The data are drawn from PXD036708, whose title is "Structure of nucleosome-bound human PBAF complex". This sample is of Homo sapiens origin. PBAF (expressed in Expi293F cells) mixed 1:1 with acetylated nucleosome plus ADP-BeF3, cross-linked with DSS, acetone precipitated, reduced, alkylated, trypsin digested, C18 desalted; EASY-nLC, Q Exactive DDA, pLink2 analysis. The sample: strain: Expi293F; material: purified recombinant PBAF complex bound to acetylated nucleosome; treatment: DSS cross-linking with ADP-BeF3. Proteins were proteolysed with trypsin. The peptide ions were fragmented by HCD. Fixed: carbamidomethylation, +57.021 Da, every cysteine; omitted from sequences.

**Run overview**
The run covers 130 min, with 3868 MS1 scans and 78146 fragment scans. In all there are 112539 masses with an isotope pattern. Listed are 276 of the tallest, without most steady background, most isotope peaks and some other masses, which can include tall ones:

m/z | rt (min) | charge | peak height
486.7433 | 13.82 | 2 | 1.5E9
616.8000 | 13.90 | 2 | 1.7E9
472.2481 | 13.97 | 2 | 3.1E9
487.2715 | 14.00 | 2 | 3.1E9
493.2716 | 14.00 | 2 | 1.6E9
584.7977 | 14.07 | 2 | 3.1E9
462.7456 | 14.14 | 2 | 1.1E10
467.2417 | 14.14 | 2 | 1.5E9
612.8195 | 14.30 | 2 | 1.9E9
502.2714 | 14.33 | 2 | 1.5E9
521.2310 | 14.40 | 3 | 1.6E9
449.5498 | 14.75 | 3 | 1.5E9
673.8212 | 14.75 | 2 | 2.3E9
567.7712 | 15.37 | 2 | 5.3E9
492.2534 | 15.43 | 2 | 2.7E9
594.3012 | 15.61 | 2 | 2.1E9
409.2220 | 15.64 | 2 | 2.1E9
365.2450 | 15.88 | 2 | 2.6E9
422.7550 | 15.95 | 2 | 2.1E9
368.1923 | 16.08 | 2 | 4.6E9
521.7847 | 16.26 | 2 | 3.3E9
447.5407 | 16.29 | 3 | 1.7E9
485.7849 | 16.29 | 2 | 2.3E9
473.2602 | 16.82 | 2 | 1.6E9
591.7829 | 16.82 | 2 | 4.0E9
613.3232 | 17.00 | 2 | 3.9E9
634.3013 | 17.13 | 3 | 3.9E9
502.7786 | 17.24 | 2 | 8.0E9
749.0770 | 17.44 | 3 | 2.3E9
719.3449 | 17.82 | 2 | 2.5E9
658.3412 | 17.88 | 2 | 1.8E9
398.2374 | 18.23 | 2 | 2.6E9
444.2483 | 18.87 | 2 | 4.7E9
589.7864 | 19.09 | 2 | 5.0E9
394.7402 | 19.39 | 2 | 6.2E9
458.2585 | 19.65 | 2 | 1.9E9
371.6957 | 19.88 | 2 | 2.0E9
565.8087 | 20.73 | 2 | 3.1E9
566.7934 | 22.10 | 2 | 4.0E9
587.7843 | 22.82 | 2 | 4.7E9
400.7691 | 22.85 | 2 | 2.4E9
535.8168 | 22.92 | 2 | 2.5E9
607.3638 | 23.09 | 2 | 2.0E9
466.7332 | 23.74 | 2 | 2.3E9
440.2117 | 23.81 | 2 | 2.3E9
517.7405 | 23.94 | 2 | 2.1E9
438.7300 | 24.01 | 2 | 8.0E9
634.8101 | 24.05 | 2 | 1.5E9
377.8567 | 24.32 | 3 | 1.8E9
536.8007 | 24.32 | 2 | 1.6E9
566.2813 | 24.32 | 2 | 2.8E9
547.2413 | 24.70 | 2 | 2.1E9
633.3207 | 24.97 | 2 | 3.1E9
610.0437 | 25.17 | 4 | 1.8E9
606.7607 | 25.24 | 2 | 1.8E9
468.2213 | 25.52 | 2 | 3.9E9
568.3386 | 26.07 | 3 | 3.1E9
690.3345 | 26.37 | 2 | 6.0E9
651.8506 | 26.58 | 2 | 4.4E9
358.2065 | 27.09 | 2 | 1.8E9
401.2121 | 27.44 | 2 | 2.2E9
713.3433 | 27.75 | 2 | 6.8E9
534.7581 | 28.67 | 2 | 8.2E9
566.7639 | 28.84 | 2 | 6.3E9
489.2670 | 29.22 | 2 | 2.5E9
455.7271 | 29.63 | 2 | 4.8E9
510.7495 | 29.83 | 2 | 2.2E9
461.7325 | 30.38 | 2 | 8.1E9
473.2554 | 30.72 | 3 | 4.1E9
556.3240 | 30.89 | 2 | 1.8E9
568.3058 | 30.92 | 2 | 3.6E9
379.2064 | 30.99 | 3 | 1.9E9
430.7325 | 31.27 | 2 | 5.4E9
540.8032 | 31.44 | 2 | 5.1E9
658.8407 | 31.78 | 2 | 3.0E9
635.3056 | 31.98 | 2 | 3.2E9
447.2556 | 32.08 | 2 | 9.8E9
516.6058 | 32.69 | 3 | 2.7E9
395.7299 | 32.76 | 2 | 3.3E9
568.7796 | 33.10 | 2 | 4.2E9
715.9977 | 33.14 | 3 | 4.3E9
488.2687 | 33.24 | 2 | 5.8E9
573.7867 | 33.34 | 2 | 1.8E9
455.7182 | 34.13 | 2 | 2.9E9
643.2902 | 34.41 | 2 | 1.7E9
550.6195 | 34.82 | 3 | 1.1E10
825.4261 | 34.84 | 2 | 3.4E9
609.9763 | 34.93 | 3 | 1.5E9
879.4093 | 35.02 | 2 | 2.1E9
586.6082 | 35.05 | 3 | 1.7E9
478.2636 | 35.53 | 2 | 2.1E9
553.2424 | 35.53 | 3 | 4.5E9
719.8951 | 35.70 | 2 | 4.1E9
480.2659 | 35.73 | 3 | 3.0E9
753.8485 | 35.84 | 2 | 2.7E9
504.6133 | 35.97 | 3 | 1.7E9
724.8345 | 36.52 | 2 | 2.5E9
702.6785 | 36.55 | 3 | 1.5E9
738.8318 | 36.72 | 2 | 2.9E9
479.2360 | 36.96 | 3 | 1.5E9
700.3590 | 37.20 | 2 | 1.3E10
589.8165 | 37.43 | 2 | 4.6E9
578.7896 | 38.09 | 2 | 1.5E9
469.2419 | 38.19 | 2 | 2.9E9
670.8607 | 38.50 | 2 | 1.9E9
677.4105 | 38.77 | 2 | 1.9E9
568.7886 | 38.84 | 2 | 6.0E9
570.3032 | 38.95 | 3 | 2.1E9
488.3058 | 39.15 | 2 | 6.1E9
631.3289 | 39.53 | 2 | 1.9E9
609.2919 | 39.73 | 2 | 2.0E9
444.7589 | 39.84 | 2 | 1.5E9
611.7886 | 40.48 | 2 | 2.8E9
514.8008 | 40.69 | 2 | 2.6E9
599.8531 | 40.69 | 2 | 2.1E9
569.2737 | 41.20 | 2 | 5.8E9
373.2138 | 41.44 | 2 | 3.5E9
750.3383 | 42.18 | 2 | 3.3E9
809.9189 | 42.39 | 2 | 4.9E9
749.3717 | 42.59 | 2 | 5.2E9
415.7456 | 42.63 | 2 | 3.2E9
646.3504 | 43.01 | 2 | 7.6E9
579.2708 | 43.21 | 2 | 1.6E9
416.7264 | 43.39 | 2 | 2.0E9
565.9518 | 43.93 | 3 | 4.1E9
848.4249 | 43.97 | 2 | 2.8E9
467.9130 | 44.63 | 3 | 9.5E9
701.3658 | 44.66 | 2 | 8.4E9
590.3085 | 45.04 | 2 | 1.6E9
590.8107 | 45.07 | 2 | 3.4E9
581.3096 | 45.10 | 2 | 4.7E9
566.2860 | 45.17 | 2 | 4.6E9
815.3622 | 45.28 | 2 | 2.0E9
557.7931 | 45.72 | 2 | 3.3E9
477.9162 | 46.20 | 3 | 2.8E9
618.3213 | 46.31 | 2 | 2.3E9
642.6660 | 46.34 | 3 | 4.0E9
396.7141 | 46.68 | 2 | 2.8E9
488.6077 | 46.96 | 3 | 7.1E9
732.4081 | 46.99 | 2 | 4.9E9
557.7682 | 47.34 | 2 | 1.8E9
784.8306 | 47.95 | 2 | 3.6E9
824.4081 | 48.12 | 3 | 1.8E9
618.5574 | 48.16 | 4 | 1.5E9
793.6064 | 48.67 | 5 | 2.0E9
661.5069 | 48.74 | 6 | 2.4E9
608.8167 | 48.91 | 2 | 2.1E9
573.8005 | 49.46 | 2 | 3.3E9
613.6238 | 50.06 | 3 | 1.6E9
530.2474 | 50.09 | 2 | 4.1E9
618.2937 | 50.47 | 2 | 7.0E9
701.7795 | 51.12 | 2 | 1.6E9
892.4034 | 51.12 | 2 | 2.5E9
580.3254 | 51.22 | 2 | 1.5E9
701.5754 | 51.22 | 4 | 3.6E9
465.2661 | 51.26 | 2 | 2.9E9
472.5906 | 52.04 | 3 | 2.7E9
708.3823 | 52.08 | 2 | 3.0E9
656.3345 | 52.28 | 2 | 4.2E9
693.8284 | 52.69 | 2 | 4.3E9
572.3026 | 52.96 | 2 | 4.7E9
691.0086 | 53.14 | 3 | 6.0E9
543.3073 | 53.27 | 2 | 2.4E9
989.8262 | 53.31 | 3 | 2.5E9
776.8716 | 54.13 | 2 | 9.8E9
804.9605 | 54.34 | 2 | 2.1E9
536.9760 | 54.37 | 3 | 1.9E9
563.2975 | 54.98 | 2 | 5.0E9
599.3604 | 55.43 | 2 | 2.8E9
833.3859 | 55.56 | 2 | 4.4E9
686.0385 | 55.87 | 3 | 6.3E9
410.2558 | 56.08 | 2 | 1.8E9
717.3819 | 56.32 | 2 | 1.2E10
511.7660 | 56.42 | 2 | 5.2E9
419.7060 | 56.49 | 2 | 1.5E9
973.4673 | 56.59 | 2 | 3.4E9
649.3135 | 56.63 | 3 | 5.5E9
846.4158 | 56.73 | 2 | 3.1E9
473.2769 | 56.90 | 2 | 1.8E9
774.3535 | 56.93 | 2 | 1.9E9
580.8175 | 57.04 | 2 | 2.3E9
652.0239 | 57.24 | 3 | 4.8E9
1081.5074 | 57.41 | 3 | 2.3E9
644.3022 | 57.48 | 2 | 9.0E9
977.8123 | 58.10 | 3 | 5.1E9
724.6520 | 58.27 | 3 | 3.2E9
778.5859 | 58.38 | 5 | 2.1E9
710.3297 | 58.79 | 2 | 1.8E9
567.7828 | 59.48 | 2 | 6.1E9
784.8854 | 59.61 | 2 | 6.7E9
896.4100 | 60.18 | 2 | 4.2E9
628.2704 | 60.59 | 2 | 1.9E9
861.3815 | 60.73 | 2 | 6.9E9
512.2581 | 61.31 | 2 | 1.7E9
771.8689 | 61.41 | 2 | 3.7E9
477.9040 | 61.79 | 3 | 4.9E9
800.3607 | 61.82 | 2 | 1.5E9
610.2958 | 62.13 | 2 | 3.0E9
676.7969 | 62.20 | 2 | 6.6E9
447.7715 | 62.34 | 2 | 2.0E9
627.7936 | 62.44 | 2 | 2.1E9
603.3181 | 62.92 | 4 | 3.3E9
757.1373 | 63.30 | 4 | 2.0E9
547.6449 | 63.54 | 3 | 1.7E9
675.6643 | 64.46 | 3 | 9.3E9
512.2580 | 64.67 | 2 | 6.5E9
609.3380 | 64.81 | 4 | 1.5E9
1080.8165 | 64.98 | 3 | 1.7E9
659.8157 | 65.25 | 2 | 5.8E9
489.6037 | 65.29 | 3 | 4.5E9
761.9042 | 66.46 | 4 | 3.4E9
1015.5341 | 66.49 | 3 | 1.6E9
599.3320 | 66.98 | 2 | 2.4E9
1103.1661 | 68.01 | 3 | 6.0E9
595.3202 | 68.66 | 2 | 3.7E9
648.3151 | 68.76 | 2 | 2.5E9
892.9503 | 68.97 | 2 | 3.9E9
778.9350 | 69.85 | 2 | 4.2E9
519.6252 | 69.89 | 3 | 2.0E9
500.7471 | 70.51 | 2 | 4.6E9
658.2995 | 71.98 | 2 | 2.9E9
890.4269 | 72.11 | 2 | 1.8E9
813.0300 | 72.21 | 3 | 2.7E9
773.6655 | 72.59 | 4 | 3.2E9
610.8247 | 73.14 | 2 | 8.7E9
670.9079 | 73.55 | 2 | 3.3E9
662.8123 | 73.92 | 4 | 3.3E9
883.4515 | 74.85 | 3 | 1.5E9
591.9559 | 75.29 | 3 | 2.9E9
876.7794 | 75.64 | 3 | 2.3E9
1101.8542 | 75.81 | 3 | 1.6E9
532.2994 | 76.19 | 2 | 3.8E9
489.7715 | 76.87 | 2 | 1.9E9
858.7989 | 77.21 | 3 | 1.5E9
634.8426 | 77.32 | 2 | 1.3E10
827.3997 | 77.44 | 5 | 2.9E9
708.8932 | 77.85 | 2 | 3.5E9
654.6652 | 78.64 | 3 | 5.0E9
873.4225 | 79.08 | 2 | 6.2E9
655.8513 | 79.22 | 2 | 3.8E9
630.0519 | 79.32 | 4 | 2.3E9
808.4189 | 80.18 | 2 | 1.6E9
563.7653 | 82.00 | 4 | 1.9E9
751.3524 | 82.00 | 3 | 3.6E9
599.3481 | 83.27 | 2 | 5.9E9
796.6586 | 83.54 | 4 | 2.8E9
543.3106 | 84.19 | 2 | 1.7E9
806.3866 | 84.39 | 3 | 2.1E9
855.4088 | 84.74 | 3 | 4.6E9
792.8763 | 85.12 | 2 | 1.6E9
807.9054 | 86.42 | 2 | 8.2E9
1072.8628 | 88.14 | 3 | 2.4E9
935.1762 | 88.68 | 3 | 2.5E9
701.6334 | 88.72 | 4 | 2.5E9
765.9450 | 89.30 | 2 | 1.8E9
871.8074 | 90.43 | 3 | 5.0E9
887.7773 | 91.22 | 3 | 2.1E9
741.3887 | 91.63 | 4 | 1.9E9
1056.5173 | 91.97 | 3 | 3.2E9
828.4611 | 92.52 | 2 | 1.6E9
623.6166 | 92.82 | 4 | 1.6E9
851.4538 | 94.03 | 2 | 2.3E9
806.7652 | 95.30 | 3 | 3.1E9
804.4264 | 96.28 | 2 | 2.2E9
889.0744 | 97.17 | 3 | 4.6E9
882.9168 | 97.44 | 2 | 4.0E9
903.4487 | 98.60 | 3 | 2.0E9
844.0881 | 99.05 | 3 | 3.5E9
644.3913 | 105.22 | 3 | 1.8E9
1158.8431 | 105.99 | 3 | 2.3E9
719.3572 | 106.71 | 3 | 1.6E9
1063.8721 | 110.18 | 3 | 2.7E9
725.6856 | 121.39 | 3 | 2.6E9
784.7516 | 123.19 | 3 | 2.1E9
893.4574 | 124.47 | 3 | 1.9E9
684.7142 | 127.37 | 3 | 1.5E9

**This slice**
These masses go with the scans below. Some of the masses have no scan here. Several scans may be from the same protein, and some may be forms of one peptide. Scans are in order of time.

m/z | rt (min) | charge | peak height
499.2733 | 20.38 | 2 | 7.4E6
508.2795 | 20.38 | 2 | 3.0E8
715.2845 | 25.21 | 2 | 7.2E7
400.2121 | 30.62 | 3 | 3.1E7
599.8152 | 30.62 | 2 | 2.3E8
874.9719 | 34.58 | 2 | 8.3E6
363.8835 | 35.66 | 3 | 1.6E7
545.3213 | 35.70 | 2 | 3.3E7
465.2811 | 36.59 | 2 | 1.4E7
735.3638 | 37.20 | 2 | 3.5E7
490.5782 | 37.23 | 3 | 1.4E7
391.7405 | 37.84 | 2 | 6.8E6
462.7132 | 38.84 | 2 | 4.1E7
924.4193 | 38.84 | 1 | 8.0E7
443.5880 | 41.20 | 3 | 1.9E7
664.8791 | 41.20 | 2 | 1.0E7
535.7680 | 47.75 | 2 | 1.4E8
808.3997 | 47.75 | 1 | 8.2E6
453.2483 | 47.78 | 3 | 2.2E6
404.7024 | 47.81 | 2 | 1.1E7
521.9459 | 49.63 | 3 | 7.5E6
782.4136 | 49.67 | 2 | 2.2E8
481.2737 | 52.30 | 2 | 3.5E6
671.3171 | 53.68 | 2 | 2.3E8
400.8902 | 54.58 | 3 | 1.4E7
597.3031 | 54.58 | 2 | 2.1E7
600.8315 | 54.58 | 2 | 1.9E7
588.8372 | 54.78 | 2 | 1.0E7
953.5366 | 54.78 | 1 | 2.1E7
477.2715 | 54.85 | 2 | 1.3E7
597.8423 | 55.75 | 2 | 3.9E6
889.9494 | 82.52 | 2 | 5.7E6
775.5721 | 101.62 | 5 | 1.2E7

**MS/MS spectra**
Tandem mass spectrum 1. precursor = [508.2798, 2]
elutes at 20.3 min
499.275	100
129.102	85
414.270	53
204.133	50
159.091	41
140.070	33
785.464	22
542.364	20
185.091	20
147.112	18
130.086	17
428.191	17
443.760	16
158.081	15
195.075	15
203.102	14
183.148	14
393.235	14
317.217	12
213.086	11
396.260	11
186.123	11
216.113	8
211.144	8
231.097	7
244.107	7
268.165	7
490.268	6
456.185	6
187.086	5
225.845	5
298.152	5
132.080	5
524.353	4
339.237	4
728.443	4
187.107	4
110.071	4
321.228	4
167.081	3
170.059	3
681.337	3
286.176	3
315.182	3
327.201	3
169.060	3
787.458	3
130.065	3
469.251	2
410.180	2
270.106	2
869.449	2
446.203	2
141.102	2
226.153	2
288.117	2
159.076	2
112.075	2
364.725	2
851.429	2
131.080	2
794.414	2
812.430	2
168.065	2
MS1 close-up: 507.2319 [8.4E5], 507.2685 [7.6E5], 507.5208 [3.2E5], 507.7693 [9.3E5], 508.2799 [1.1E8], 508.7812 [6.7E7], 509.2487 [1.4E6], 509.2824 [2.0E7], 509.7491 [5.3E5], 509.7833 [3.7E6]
Best match: ETGWKPLGK - 99%
Peak assignments: y1 147.112; y2 204.133; y3 317.217; y4 414.270; y5 542.364; y6 728.443; y6 2+ 364.725; y7 785.464; y7 2+ 393.235; y8 2+ 443.760; b2 231.097; b3 288.117; b7 812.430; b8 869.449; y1-H2O 129.102; y1-NH3 130.086; y2-H2O 186.123; y2-NH3 187.107; y4-H2O 396.260; b2-H2O 213.086; b3-H2O 270.106; b4-H2O 456.185; b6-H2O 681.337; b7-H2O 794.414; a2 203.102; parent-H2O 2+ 499.275; int TG-CO 131.080; int TG 159.076; int PL-CO 183.148; int PL 211.144; int GW-CO 216.113; int KP 226.153; int GW 244.107; int PLG 268.165; int WK 315.182; int KPL 339.237; int GWKP 469.251; W immonium 159.091

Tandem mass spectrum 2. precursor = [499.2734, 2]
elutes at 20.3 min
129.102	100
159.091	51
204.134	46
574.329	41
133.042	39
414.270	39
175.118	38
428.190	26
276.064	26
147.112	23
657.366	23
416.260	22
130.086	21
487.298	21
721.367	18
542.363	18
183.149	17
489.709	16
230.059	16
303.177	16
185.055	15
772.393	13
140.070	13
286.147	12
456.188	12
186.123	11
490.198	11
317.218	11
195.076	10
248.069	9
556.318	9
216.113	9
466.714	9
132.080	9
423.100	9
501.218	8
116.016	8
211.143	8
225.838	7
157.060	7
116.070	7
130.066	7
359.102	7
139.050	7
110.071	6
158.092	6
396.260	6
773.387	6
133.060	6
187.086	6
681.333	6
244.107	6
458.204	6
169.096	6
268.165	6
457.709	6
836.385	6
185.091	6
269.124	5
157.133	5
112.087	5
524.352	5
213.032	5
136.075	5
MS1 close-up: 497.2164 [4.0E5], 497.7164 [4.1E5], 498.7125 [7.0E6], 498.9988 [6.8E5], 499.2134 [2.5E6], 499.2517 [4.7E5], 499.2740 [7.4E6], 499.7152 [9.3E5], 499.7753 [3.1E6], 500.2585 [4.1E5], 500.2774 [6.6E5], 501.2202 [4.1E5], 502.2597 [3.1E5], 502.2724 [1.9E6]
Against scan 1, this peptide measures about 18.01 Da lighter. Shared peaks include scan 1's y1, y2, y3, y4 and y5.
Best match: [Glu->pyro-Glu]-ETGWKPLGK - 70%
Peak assignments: y1 147.112; y2 204.134; y3 317.218; y4 414.270; y5 542.363; b4 456.188; b6 681.333; y1-H2O 129.102; y1-NH3 130.086; y2-H2O 186.123; y4-H2O 396.260; b2-H2O 195.076; a2 185.091; a4 428.190; int PLG 268.165; W immonium 159.091

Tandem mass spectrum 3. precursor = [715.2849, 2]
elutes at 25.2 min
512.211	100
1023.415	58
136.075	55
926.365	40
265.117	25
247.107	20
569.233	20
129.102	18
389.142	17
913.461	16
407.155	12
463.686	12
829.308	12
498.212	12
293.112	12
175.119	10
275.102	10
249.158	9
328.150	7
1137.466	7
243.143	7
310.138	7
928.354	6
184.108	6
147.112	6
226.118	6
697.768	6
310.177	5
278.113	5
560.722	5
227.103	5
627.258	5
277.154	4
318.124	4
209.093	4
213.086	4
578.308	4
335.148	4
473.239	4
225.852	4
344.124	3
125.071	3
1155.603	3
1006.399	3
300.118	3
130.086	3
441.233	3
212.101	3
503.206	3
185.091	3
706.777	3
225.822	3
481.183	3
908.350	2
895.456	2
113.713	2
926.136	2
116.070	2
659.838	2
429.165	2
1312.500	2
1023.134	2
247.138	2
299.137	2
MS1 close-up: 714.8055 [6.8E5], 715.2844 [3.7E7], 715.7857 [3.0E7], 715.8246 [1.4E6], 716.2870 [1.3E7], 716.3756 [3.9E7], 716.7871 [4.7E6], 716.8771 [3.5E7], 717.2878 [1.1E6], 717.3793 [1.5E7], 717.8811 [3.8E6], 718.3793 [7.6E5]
Best match: EYNPPDSEYCR - 99%
Peak assignments: y1 175.119; y2 335.148; y3 498.212; y4 627.258; y6 829.308; y7 926.365; y7 2+ 463.686; y8 1023.415; y8 2+ 512.211; y9 1137.466; y9 2+ 569.233; b2 293.112; b3 407.155; y2-NH3 318.124; y3-NH3 481.183; y7-H2O 908.350; y8-NH3 1006.399; y8-H2O 2+ 503.206; y9-NH3 2+ 560.722; b2-H2O 275.102; b3-H2O 389.142; a2 265.117; parent-NH3 2+ 706.777; int NP-CO 184.108; int PD-CO 185.091; int NP 212.101; int PD 213.086; int YN 278.113; int PDS 300.118; int PPD 310.138; Y immonium 136.075

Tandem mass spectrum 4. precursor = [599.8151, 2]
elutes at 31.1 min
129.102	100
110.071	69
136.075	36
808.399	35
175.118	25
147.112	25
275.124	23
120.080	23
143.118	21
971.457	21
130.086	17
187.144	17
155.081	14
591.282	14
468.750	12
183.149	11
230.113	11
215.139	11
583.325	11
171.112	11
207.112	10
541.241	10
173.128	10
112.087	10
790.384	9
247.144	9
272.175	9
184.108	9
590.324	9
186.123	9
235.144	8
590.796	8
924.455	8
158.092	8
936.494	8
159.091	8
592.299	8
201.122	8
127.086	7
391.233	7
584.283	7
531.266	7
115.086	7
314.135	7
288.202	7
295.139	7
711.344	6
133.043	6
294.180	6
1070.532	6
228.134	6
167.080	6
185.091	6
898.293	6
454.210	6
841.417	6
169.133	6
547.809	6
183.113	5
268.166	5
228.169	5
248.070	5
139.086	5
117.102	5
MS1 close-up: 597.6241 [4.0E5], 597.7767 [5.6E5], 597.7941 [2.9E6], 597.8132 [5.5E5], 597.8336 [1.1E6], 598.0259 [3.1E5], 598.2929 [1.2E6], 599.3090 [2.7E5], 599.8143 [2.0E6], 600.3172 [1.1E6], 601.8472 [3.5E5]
Best match: KVYPGLSCFK - 99%
Peak assignments: y1 147.112; y2 294.180; y3 454.210; y4 541.241; y6 711.344; y7 808.399; y8 971.457; y9 1070.532; b2 228.169; b3 391.233; y1-H2O 129.102; y1-NH3 130.086; y7-H2O 790.384; int PGL 268.166; F immonium 120.080; C(cam) immonium 133.043; Y immonium 136.075

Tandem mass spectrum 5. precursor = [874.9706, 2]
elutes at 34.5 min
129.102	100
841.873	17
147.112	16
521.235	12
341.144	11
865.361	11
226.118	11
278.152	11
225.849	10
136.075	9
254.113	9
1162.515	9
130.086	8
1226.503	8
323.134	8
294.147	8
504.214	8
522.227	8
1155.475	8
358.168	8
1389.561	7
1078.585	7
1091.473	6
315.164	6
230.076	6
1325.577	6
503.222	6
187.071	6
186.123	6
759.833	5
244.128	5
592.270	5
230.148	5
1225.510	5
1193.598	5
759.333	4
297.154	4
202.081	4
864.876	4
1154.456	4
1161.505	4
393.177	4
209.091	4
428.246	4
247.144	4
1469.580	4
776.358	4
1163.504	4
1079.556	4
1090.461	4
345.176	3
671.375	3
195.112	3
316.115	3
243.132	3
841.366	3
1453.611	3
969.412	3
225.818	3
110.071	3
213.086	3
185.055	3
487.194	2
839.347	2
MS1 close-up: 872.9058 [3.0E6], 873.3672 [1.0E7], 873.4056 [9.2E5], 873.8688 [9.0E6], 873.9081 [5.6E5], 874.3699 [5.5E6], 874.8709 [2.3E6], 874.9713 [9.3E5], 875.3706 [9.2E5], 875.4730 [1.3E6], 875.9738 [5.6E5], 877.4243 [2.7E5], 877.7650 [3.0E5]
Best match: GKELKDPDQLYTTLK - 90%
Peak assignments: y1 147.112; y9 1078.585; y10 1193.598; b2 186.123; b3 315.164; b4 428.246; b6 671.375; y1-H2O 129.102; y1-NH3 130.086; b3-H2O 297.154; Y immonium 136.075

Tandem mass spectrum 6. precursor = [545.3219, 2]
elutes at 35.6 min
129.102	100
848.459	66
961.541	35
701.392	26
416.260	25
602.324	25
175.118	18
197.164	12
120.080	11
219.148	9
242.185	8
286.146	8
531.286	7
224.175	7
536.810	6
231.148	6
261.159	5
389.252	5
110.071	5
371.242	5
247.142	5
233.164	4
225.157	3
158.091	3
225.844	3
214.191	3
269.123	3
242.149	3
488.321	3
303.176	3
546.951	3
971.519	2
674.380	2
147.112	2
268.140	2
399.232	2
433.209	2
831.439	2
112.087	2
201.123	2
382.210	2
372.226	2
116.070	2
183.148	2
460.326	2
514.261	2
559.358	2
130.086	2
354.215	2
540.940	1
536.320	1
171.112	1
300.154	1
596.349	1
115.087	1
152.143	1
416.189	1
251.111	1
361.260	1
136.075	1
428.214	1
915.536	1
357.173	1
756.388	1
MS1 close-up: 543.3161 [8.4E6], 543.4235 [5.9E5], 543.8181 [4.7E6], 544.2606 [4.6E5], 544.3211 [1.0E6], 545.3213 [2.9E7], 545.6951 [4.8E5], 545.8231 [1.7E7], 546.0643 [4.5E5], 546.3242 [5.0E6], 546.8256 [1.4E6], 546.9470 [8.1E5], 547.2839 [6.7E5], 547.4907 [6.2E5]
Best match: KLFVADLQR - 99%
Peak assignments: y1 175.118; y2 303.176; y3 416.260; y4 531.286; y5 602.324; y6 701.392; y7 848.459; y8 961.541; b2 242.185; b3 389.252; b4 488.321; b5 559.358; b6 674.380; y1-NH3 158.091; y2-NH3 286.146; y3-NH3 399.232; y4-NH3 514.261; y7-NH3 831.439; b2-H2O 224.175; b2-NH3 225.157; b3-H2O 371.242; b3-NH3 372.226; a2 214.191; a3 361.260; a4 460.326; parent-H2O 2+ 536.320; parent-NH3 2+ 536.810; int VA 171.112; int FV-CO 219.148; int LF-CO 233.164; int LQ 242.149; int FV 247.142; int LF 261.159; int ADL 300.154; int DLQ 357.173; int ADLQ 428.214; int FVAD 433.209; R-NH3 immonium 112.087; F immonium 120.080

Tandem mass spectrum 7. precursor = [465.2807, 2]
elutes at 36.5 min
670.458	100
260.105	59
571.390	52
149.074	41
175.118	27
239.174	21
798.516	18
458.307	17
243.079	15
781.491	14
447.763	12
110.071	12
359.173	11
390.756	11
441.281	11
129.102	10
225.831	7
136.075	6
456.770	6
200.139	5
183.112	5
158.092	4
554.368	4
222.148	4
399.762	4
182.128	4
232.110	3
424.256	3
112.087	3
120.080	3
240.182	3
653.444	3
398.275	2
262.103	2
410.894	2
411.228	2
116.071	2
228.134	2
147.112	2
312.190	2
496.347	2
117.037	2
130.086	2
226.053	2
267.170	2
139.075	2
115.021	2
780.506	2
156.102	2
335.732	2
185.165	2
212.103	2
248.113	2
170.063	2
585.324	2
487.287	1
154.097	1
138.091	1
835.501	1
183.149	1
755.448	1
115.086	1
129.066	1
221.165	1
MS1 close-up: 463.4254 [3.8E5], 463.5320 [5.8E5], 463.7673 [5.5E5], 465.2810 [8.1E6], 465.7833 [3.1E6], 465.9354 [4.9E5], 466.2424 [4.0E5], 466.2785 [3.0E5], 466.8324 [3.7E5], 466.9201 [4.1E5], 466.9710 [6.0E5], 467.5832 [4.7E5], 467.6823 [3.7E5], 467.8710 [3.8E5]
Best match: CVVLVALR - 85%
Peak assignments: y1 175.118; y4 458.307; y5 571.390; y6 670.458; y6 2+ 335.732; b2 260.105; b3 359.173; b7 755.448; y1-NH3 158.092; y4-NH3 441.281; y5-NH3 554.368; a2 232.110; parent-NH3 2+ 456.770; R-NH3 immonium 112.087

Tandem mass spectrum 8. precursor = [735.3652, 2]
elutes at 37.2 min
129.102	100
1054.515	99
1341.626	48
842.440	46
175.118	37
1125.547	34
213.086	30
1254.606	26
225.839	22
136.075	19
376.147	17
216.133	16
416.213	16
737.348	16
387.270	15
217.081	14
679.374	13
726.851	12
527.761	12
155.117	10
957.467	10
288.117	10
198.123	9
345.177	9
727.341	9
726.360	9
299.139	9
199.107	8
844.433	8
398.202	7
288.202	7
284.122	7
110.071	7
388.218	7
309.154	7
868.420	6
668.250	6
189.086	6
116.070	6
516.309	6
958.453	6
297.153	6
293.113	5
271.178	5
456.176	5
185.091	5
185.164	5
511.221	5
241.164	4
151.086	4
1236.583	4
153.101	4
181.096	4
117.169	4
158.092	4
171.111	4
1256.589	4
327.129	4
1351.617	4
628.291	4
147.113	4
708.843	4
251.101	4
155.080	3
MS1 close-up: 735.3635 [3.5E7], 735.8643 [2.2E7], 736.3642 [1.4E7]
Best match: KSEAPDYYEVIR - 99%
Peak assignments: y1 175.118; y2 288.202; y3 387.270; y4 516.309; y5 679.374; y6 842.440; y7 957.467; y8 1054.515; y8 2+ 527.761; y9 1125.547; y10 1254.606; y11 1341.626; b2 216.133; b3 345.177; b4 416.213; b6 628.291; y1-NH3 158.092; y2-NH3 271.178; y10-H2O 1236.583; b2-H2O 198.123; b2-NH3 199.107; b4-H2O 398.202; a4 388.218; parent-H2O 2+ 726.360; parent-NH3 2+ 726.851; int PD-CO 185.091; int SE-CO 189.086; int PD 213.086; int SE 217.081; int APD 284.122; int SEA 288.117; int YE 293.113; int PDY 376.147; int YYE 456.176; int PDYYE 668.250; Y immonium 136.075

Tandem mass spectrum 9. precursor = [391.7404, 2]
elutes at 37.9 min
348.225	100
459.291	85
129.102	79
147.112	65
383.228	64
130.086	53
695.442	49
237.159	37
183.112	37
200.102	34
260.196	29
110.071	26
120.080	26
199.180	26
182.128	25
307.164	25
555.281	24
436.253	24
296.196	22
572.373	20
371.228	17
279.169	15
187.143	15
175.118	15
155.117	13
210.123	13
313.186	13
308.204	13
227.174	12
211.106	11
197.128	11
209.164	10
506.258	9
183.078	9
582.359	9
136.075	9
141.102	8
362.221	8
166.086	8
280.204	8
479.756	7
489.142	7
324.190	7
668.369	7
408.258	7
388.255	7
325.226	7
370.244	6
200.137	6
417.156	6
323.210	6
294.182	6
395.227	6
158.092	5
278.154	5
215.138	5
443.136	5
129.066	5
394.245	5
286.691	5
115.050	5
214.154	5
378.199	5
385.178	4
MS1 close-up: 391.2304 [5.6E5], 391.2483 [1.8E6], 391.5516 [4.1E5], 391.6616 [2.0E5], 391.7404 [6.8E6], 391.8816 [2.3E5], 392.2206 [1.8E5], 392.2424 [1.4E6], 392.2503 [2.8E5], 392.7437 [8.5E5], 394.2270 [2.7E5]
Best match: N[Ammonia-loss]LLAQIK - 75%
Peak assignments: y1 147.112; y2 260.196; y3 388.255; y4 459.291; y5 572.373; y5 2+ 286.691; b2 211.106; b3 324.190; b4 395.227; y1-H2O 129.102; y1-NH3 130.086; y3-H2O 370.244; y3-NH3 371.228; b3-NH3 307.164; b4-NH3 378.199; b5-NH3 506.258; a2 183.112; a3 296.196; parent-NH3 2+ 383.228; int LAQ 313.186

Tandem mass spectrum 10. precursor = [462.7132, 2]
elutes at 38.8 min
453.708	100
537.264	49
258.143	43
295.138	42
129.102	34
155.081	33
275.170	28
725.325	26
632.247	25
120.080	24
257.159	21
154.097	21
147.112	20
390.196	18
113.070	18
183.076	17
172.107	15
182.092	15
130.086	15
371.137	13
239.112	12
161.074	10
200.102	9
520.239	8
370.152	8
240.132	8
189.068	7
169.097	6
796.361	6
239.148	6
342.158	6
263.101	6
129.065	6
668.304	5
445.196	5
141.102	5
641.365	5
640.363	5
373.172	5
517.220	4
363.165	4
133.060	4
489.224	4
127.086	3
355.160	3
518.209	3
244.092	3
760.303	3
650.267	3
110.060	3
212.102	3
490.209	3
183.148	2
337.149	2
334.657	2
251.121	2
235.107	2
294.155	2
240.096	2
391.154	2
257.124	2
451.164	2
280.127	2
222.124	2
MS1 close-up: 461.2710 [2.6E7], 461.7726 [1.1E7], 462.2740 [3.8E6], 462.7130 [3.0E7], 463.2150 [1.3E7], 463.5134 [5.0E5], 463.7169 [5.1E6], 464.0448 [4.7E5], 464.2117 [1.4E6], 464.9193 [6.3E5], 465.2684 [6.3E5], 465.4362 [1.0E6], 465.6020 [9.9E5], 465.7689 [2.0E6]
Best match: QQMFENK - 95%; or QQMFNEK - 5%
Peak assignments, assuming the first: y1 147.112; y3 390.196; y4 537.264; y5 668.304; y5 2+ 334.657; y6 796.361; b2 257.124; y1-H2O 129.102; y1-NH3 130.086; y3-NH3 373.172; y4-NH3 520.239; b2-H2O 239.112; b2-NH3 240.096; b3-H2O 370.152; b3-NH3 371.137; b4-H2O 517.220; b4-NH3 518.209; b6-H2O 760.303; parent-H2O 2+ 453.708; F immonium 120.080

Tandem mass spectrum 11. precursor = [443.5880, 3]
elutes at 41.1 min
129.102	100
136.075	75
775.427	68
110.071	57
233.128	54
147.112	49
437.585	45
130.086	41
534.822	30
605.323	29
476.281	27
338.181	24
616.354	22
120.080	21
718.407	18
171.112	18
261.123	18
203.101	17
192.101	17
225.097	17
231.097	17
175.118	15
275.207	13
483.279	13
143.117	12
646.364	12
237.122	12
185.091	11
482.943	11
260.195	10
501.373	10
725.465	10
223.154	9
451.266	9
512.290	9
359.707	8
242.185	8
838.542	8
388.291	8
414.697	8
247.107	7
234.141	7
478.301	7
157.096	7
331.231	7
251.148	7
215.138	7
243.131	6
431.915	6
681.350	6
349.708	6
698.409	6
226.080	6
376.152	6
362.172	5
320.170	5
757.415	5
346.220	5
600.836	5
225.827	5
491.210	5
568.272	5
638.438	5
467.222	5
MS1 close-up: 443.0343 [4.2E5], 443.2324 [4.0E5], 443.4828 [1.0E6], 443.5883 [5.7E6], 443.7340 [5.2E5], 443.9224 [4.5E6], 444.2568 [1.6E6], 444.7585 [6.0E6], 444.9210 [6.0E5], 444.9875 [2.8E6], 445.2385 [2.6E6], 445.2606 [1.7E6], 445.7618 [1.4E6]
Best match: PYTELSHIIKK - 99%
Peak assignments: y1 147.112; y2 275.207; y3 388.291; y4 501.373; y5 638.438; y6 725.465; y7 838.542; y9 2+ 534.822; y10 2+ 616.354; b2 261.123; b3 362.172; b4 491.210; b7 2+ 414.697; y1-H2O 129.102; y1-NH3 130.086; a2 233.128; parent-H2O 3+ 437.585; int TE-CO 203.101; int EL-CO 215.138; int HI-CO 223.154; int SH 225.097; int TE 231.097; int IK 242.185; int EL 243.131; int HI 251.148; int LSH-H2O 320.170; int LSH 338.181; int LSHI 451.266; int ELSH 467.222; H immonium 110.071; Y immonium 136.075

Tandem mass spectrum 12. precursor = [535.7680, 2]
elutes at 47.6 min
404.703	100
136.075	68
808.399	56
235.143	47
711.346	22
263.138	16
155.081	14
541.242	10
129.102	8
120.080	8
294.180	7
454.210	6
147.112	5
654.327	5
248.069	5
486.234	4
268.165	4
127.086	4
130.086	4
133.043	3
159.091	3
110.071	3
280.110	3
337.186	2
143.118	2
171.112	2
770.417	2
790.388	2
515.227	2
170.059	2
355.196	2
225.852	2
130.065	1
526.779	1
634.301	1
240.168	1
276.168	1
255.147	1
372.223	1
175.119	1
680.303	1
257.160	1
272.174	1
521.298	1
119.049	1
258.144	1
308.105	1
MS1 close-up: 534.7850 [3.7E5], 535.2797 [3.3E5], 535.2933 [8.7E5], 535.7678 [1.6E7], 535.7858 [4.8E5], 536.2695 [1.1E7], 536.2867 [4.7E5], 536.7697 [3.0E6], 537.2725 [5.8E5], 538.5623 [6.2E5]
Against scan 4, the neutral mass is about 128.09 Da lighter. Shared peaks include that scan's y1, y2, y3, y4, y6 and y7. Shifted by that mass: scan 4's b3 to 263.138 (b2 here).
Best match: VYPGLSCFK - 99%
Peak assignments: y1 147.112; y2 294.180; y3 454.210; y4 541.242; y5 654.327; y6 711.346; y7 808.399; y7 2+ 404.703; y8 2+ 486.234; b2 263.138; y1-H2O 129.102; y1-NH3 130.086; y2-H2O 276.168; y7-H2O 790.388; a2 235.143; int PG-CO 127.086; int GL-CO 143.118; int PG 155.081; int GL 171.112; int SC 248.069; int GLS 258.144; int PGL 268.165; int CF-CO 280.110; int CF 308.105; int PGLS 355.196; int PGLSC 515.227; F immonium 120.080; C(cam) immonium 133.043; Y immonium 136.075

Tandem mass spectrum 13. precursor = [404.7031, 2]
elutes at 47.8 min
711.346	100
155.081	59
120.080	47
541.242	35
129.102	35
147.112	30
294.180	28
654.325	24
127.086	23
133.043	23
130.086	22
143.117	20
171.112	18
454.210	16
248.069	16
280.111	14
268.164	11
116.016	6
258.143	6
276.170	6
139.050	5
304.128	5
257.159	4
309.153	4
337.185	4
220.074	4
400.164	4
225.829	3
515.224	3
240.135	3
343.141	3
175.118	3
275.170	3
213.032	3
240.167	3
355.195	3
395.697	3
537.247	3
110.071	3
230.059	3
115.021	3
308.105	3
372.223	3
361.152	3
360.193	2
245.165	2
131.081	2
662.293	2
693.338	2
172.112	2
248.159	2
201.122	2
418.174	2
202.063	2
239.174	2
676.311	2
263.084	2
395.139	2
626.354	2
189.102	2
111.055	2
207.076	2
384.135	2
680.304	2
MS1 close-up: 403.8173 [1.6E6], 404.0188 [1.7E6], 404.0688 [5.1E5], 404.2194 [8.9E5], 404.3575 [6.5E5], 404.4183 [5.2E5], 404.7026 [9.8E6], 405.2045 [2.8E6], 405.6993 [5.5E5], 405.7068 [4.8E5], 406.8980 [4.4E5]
Relative to scan 12, this peptide measures about 262.13 Da lighter. The peaks in common include that scan's y1, y2, y3, y4, y5 and y6.
Best match: PGLSCFK - 99%
Peak assignments: y1 147.112; y2 294.180; y3 454.210; y4 541.242; y5 654.325; y6 711.346; b2 155.081; b3 268.164; b4 355.195; b5 515.224; b6 662.293; y1-H2O 129.102; y1-NH3 130.086; y2-H2O 276.170; y6-H2O 693.338; b4-H2O 337.185; a2 127.086; a3 240.167; parent-H2O 2+ 395.697; int GL-CO 143.117; int GL 171.112; int LS 201.122; int SC-CO 220.074; int SC-H2O 230.059; int GLS-H2O 240.135; int SC 248.069; int GLS 258.143; int CF-CO 280.111; int CF 308.105; int LSC-H2O 343.141; int LSC 361.152; int SCF 395.139; int GLSC 418.174; F immonium 120.080; C(cam) immonium 133.043

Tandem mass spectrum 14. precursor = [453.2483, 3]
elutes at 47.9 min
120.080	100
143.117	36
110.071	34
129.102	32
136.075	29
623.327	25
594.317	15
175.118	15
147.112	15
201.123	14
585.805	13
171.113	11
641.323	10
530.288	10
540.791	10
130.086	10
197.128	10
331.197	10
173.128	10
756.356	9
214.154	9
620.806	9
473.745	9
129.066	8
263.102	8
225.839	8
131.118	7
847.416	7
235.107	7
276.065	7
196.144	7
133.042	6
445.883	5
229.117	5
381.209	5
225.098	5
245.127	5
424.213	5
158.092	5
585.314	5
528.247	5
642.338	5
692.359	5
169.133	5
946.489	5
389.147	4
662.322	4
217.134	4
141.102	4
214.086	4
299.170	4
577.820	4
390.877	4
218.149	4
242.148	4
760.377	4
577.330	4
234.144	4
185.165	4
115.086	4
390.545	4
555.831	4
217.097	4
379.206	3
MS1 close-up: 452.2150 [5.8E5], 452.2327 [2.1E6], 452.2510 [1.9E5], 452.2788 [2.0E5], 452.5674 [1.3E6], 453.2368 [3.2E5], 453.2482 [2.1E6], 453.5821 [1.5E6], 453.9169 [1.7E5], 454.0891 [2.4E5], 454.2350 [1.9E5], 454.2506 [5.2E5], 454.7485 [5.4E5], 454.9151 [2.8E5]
Best match: AVQIVSHPFFGR - 99%
Peak assignments: y1 175.118; y3 379.206; y5 623.327; y6 760.377; y7 847.416; y7 2+ 424.213; y8 946.489; y8 2+ 473.745; y9 2+ 530.288; y10 2+ 594.317; b2 171.113; b3 299.170; y1-NH3 158.092; y10-H2O 2+ 585.314; y10-NH3 2+ 585.805; a2 143.117; int QI-CO 214.154; int PF-CO 217.134; int SH 225.098; int QI 242.148; int PF 245.127; H immonium 110.071; F immonium 120.080

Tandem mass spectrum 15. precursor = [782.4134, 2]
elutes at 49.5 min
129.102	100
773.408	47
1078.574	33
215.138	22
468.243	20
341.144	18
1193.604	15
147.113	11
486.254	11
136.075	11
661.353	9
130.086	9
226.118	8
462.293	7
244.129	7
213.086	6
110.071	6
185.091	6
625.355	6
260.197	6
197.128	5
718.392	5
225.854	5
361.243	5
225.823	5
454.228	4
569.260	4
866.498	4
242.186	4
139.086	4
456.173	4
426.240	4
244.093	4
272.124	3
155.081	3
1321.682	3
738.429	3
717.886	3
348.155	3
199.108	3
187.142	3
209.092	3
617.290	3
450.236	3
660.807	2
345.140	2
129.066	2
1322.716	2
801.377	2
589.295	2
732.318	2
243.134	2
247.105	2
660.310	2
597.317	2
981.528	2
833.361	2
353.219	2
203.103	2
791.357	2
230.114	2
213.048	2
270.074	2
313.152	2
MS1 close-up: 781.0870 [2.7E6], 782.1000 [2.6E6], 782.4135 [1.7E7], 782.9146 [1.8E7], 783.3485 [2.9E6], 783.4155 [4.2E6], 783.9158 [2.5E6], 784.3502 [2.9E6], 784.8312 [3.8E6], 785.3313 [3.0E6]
Compared with scan 5, the neutral mass is about 185.11 Da lighter. Shared peaks include scan 5's y1, y9 and y10. Moved by the same mass: scan 5's b4 to 243.134 (b2 here), b6 to 486.254 (b4 here).
Best match: ELKDPDQLYTTLK - 99%
Peak assignments: y1 147.113; y2 260.197; y3 361.243; y4 462.293; y5 625.355; y6 738.429; y7 866.498; y8 981.528; y9 1078.574; y10 1193.604; y11 1321.682; y11 2+ 661.353; y12 2+ 717.886; b2 243.134; b4 486.254; y1-H2O 129.102; y1-NH3 130.086; y2-H2O 242.186; b3-H2O 353.219; b4-H2O 468.243; a2 215.138; parent-H2O 2+ 773.408; int DP-CO 185.091; int TT 203.103; int DP 213.086; int DQ 244.093; int KD 244.129; int PDQ 341.144; int PDQL 454.228; int DPDQ 456.173; int PDQLY 617.290; Y immonium 136.075; y12 2+ isotope 718.392

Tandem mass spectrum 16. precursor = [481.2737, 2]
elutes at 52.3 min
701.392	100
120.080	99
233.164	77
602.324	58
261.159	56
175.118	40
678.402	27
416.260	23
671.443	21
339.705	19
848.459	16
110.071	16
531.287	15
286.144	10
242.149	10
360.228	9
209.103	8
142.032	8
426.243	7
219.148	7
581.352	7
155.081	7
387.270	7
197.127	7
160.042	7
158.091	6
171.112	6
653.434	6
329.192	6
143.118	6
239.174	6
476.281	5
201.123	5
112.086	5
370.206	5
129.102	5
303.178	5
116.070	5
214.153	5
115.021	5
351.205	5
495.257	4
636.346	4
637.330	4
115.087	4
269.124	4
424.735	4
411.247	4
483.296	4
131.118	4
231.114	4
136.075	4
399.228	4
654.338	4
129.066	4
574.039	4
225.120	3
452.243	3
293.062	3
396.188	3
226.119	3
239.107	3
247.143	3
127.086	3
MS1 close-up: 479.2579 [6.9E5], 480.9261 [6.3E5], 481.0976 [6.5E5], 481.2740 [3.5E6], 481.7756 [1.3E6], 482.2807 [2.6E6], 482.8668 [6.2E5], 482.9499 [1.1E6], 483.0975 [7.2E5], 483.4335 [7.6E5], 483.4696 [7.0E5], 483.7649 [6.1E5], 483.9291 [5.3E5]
Relative to scan 6, the neutral mass is about 128.10 Da lighter. The peaks in common include scan 6's y1, y2, y3, y4, y5, y6 and y7. Shifted by that mass: scan 6's b3 to 261.159 (b2 here), b4 to 360.228 (b3 here).
Best match: LFVADLQR - 99%
Peak assignments: y1 175.118; y2 303.178; y3 416.260; y4 531.287; y5 602.324; y6 701.392; y7 848.459; y7 2+ 424.735; b2 261.159; b3 360.228; y1-NH3 158.091; a2 233.164; int VA-CO 143.118; int VA 171.112; int LQ-CO 214.153; int FV-CO 219.148; int LQ 242.149; int FV 247.143; R-NH3 immonium 112.086; F immonium 120.080

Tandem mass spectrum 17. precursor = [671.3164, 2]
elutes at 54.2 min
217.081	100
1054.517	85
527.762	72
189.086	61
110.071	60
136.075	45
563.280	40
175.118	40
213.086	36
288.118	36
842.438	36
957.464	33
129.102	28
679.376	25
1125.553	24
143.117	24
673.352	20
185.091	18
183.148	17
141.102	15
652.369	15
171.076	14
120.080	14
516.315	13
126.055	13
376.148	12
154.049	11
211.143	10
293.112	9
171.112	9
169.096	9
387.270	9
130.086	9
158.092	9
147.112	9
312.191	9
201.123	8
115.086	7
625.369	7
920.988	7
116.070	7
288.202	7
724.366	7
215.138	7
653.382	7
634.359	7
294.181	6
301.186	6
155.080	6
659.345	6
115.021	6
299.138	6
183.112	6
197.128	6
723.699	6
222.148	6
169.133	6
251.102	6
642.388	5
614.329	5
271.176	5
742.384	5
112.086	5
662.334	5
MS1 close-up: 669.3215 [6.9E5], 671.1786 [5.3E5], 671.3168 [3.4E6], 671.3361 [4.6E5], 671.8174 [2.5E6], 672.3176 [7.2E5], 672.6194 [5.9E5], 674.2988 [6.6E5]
Against scan 8, the neutral mass is about 128.10 Da lighter. The peaks in common include that scan's y3, y4, y5, y6, y7, y8, y8 2+ and y9. Shifted by that mass: scan 8's b3 to 217.081 (b2 here), b4 to 288.118 (b3 here).
Best match: SEAPDYYEVIR - 99%
Peak assignments: y1 175.118; y2 288.202; y3 387.270; y4 516.315; y5 679.376; y6 842.438; y7 957.464; y8 1054.517; y8 2+ 527.762; y9 1125.553; y9 2+ 563.280; b2 217.081; b3 288.118; y1-NH3 158.092; y2-NH3 271.176; a2 189.086; int AP-CO 141.102; int AP 169.096; int PD-CO 185.091; int PD 213.086; int YE 293.112; int PDY 376.148; R-NH3 immonium 112.086; Y immonium 136.075

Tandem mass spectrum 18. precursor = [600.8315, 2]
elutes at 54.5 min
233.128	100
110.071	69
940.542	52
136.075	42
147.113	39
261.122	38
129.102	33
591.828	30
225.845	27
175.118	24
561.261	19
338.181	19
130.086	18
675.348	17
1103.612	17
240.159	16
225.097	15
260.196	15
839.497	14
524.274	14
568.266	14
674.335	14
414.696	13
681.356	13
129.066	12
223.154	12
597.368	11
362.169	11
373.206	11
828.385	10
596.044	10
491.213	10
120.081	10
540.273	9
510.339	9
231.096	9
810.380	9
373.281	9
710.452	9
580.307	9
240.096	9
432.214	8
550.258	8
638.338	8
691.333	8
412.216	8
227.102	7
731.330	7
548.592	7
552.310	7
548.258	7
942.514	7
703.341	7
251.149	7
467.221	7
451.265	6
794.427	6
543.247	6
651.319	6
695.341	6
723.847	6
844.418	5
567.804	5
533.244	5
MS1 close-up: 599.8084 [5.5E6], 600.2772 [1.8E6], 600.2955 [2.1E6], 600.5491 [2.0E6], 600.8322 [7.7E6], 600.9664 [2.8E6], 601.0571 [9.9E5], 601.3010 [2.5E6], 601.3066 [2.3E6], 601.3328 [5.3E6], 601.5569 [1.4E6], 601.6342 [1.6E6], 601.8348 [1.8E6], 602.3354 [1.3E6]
Compared with scan 11, this peptide measures about 128.09 Da lighter. Recurring here: scan 11's b2, b3, b4, b7 2+ and y1. Shifted by that mass: scan 11's y3 to 260.196 (y2 here), y4 to 373.281 (y3 here), y5 to 510.339 (y4 here), y6 to 597.368 (y5 here), y7 to 710.452 (y6 here).
Best match: PYTELSHIIK - 99%
Peak assignments: y1 147.113; y2 260.196; y3 373.281; y4 510.339; y5 597.368; y6 710.452; y7 839.497; y8 940.542; y9 1103.612; y9 2+ 552.310; b2 261.122; b3 362.169; b4 491.213; b6 691.333; b7 828.385; b7 2+ 414.696; y1-H2O 129.102; y1-NH3 130.086; b7-H2O 810.380; a2 233.128; parent-H2O 2+ 591.828; int HI-CO 223.154; int SH 225.097; int TE 231.096; int HI 251.149; int LSH 338.181; int LSHI 451.265; int ELSH 467.221; H immonium 110.071; Y immonium 136.075

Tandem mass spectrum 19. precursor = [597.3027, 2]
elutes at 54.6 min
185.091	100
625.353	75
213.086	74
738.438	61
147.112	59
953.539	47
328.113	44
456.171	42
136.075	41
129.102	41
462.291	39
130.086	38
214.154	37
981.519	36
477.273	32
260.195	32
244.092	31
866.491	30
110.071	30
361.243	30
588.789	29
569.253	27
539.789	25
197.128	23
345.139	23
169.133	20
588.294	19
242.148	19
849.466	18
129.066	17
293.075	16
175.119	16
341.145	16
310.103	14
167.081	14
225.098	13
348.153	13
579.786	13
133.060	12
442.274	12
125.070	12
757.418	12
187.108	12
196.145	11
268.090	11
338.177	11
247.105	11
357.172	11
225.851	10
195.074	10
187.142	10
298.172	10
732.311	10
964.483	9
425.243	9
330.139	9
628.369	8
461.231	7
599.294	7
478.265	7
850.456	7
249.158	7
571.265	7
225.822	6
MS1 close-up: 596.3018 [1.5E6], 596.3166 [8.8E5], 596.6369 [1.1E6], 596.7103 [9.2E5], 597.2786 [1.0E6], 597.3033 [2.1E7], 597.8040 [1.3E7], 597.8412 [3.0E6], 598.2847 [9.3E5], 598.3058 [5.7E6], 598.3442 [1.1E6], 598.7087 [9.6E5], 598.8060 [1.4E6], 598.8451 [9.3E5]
Against scan 15, this peptide measures about 370.22 Da lighter. Shared peaks include that scan's y1, y2, y3, y4, y5, y6, y7 and y8.
Best match: DPDQLYTTLK - 99%
Peak assignments: y1 147.112; y2 260.195; y3 361.243; y4 462.291; y5 625.353; y6 738.438; y7 866.491; y8 981.519; y9 2+ 539.789; b2 213.086; b3 328.113; b4 456.171; b5 569.253; b6 732.311; y1-H2O 129.102; y1-NH3 130.086; y7-NH3 849.466; y7-NH3 2+ 425.243; y8-NH3 964.483; b2-H2O 195.074; b3-H2O 310.103; a2 185.091; parent-H2O 2+ 588.294; parent-NH3 2+ 588.789; int QL-CO 214.154; int QL 242.148; int DQ 244.092; int PDQ 341.145; Y immonium 136.075

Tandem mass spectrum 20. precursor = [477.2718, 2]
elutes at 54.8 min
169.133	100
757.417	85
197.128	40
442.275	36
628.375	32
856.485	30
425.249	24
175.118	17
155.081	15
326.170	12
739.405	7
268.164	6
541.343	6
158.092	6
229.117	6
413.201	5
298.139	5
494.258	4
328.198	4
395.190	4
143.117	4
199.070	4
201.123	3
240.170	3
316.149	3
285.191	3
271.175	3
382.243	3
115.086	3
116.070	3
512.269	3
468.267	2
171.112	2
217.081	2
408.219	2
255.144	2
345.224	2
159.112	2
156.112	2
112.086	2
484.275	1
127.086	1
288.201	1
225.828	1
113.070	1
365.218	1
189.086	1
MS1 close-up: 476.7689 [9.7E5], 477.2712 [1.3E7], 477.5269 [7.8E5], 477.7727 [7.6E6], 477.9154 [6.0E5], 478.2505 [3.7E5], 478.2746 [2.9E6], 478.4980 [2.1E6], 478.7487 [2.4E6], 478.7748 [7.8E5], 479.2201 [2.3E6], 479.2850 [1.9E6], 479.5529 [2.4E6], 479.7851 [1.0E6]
Best match: PVESVPGIR - 99%
Peak assignments: y1 175.118; y2 288.201; y3 345.224; y4 442.275; y5 541.343; y5 2+ 271.175; y6 628.375; y7 757.417; y8 856.485; b2 197.128; b3 326.170; b4 413.201; b5 512.269; y1-NH3 158.092; y3-NH3 328.198; y4-NH3 425.249; y7-H2O 739.405; b4-H2O 395.190; b5-H2O 494.258; a2 169.133; a5 484.275; parent-H2O 2+ 468.267; int PG-CO 127.086; int GI-CO 143.117; int PG 155.081; int GI 171.112; int ES-CO 189.086; int ES-H2O 199.070; int VE-CO 201.123; int ES 217.081; int VE 229.117; int PGI 268.164; int VES-H2O 298.139; int VES 316.149; R-NH3 immonium 112.086

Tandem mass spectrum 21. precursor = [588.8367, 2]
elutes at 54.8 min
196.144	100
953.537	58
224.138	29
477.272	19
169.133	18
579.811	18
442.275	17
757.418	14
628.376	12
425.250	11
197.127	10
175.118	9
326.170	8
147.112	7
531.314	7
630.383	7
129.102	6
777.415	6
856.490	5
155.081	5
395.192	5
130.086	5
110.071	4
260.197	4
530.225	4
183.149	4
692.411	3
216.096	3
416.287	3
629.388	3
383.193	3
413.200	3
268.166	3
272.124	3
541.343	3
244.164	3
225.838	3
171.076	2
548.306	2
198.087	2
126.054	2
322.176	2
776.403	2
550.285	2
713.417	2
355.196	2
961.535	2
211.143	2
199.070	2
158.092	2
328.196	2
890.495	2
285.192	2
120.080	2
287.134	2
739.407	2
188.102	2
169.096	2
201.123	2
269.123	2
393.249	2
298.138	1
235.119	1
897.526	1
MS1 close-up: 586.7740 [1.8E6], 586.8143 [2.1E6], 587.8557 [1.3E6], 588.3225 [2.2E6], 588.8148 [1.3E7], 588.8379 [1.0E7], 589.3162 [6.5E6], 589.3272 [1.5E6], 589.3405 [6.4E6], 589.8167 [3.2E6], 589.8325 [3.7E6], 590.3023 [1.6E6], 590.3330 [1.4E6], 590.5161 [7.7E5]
Best match: no peptide assigned

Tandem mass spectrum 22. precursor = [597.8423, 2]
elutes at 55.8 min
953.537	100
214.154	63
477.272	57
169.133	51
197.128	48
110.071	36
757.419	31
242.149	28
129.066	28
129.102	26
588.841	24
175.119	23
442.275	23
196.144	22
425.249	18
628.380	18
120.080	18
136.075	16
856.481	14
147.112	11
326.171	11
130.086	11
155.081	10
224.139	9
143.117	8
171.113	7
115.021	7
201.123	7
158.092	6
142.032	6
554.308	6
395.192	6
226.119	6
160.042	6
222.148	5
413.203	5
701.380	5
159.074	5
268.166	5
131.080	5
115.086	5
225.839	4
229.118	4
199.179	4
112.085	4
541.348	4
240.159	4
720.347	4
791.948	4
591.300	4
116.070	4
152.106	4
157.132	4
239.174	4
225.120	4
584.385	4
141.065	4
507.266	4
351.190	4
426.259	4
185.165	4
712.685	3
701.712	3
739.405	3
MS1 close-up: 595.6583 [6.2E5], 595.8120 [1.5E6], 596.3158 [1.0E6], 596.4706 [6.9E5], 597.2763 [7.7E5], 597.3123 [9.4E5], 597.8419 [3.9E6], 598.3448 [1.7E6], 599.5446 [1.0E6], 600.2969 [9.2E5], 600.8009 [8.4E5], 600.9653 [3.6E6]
Relative to scan 20, the neutral mass is about 241.14 Da heavier. Recurring here: that scan's y1, y4, y5, y6, y7 and y8.
Best match: QIPVESVPGIR - 99%
Peak assignments: y1 175.119; y4 442.275; y5 541.348; y6 628.380; y7 757.419; y8 856.481; y9 953.537; y9 2+ 477.272; b2 242.149; y1-NH3 158.092; y4-NH3 425.249; y7-H2O 739.405; b2-H2O 224.139; b2-NH3 225.120; a2 214.154; parent-H2O 2+ 588.841; int GI-CO 143.117; int PG 155.081; int PV-CO 169.133; int GI 171.113; int PV 197.128; int VE-CO 201.123; int VE 229.118; int PGI 268.166; int PVE 326.171; int PVES 413.203; R-NH3 immonium 112.085

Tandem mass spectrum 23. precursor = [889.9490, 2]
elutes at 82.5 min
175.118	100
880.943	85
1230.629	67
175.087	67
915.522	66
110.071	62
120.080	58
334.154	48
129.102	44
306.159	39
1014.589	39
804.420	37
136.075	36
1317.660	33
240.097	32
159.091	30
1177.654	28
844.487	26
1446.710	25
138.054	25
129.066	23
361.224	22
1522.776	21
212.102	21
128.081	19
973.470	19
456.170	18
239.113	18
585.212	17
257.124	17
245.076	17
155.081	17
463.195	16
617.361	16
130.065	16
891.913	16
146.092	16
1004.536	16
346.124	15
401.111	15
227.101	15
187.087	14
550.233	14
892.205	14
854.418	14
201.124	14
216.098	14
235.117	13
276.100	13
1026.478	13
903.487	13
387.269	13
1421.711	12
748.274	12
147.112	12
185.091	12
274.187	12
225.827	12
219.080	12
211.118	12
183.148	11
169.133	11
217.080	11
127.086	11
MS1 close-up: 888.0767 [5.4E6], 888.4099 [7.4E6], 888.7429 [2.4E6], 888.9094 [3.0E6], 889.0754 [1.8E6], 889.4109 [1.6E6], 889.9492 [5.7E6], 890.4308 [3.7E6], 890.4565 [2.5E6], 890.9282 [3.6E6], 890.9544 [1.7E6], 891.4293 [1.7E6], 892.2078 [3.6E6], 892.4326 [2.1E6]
Best match: no reliable match
Some peaks fit a peptide that may have been co-isolated: FWESPETVSQLDSVR (2+), giving y1 175.118; y2 274.187; b2 334.154; b3 463.195; b4 550.233; y7 804.420; y8 903.487; y9 1004.536; y11 1230.629; y12 1317.660; y13 1446.710

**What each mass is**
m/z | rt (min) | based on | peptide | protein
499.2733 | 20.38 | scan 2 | [Glu->pyro-Glu]-ETGWKPLGK (uncertain) | KAT2A, if the peptide is right
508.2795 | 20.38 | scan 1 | ETGWKPLGK | KAT2A
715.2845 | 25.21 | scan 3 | EYNPPDSEYCR | KAT2A
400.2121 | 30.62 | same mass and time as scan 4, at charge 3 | KVYPGLSCFK | KAT2A (or a close relative)
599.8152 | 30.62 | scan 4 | KVYPGLSCFK | KAT2A (or a close relative)
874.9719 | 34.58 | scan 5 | GKELKDPDQLYTTLK | KAT2A
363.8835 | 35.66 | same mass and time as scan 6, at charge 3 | KLFVADLQR | KAT2A
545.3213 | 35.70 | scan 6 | KLFVADLQR | KAT2A
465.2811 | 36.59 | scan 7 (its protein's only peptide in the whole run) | CVVLVALR | SETD9 (rests on one peptide)
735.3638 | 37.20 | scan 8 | KSEAPDYYEVIR | KAT2A
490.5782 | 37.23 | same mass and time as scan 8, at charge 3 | KSEAPDYYEVIR | KAT2A
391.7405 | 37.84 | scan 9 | N[Ammonia-loss]LLAQIK (uncertain) | KAT2A, if the peptide is right
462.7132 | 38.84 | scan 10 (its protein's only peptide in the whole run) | QQMFENK | SLK (rests on one peptide)
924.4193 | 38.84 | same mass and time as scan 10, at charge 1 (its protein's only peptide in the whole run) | QQMFENK | SLK (rests on one peptide)
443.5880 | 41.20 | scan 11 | PYTELSHIIKK | KAT2A
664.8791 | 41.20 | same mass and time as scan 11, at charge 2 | PYTELSHIIKK | KAT2A
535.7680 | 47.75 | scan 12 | VYPGLSCFK | KAT2A (or a close relative)
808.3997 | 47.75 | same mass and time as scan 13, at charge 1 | PGLSCFK | KAT2A (or a close relative)
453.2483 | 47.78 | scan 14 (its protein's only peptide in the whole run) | AVQIVSHPFFGR | EDEM3 (rests on one peptide)
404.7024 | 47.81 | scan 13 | PGLSCFK | KAT2A (or a close relative)
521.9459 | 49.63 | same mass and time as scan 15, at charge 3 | ELKDPDQLYTTLK | KAT2A
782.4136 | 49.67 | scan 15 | ELKDPDQLYTTLK | KAT2A
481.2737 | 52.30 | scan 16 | LFVADLQR | KAT2A
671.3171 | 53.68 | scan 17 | SEAPDYYEVIR | KAT2A
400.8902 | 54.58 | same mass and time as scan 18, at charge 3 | PYTELSHIIK | KAT2A
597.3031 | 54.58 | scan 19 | DPDQLYTTLK | KAT2A
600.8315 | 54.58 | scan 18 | PYTELSHIIK | KAT2A
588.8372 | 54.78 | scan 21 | unknown | -
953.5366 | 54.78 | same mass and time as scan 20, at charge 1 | PVESVPGIR | KAT2A
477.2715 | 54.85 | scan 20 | PVESVPGIR | KAT2A
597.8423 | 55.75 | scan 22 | QIPVESVPGIR | KAT2A
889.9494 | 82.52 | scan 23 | unknown | -
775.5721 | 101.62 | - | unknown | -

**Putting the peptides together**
- Scans 1, 3, 4, 5, 6, 8, 11, 12, 13, 15, 16, 17, 18, 19, 20 and 22: 16 peptides of Histone acetyltransferase KAT2A (KAT2A, Q92830). These scans cover residues 660-670, 688-697, 702-721, 724-738, 759-770, 791-799 and 806-816 of its 837 residues. 3 of the peptides could also come from a close relative. Scans 2 and 9 may belong here too.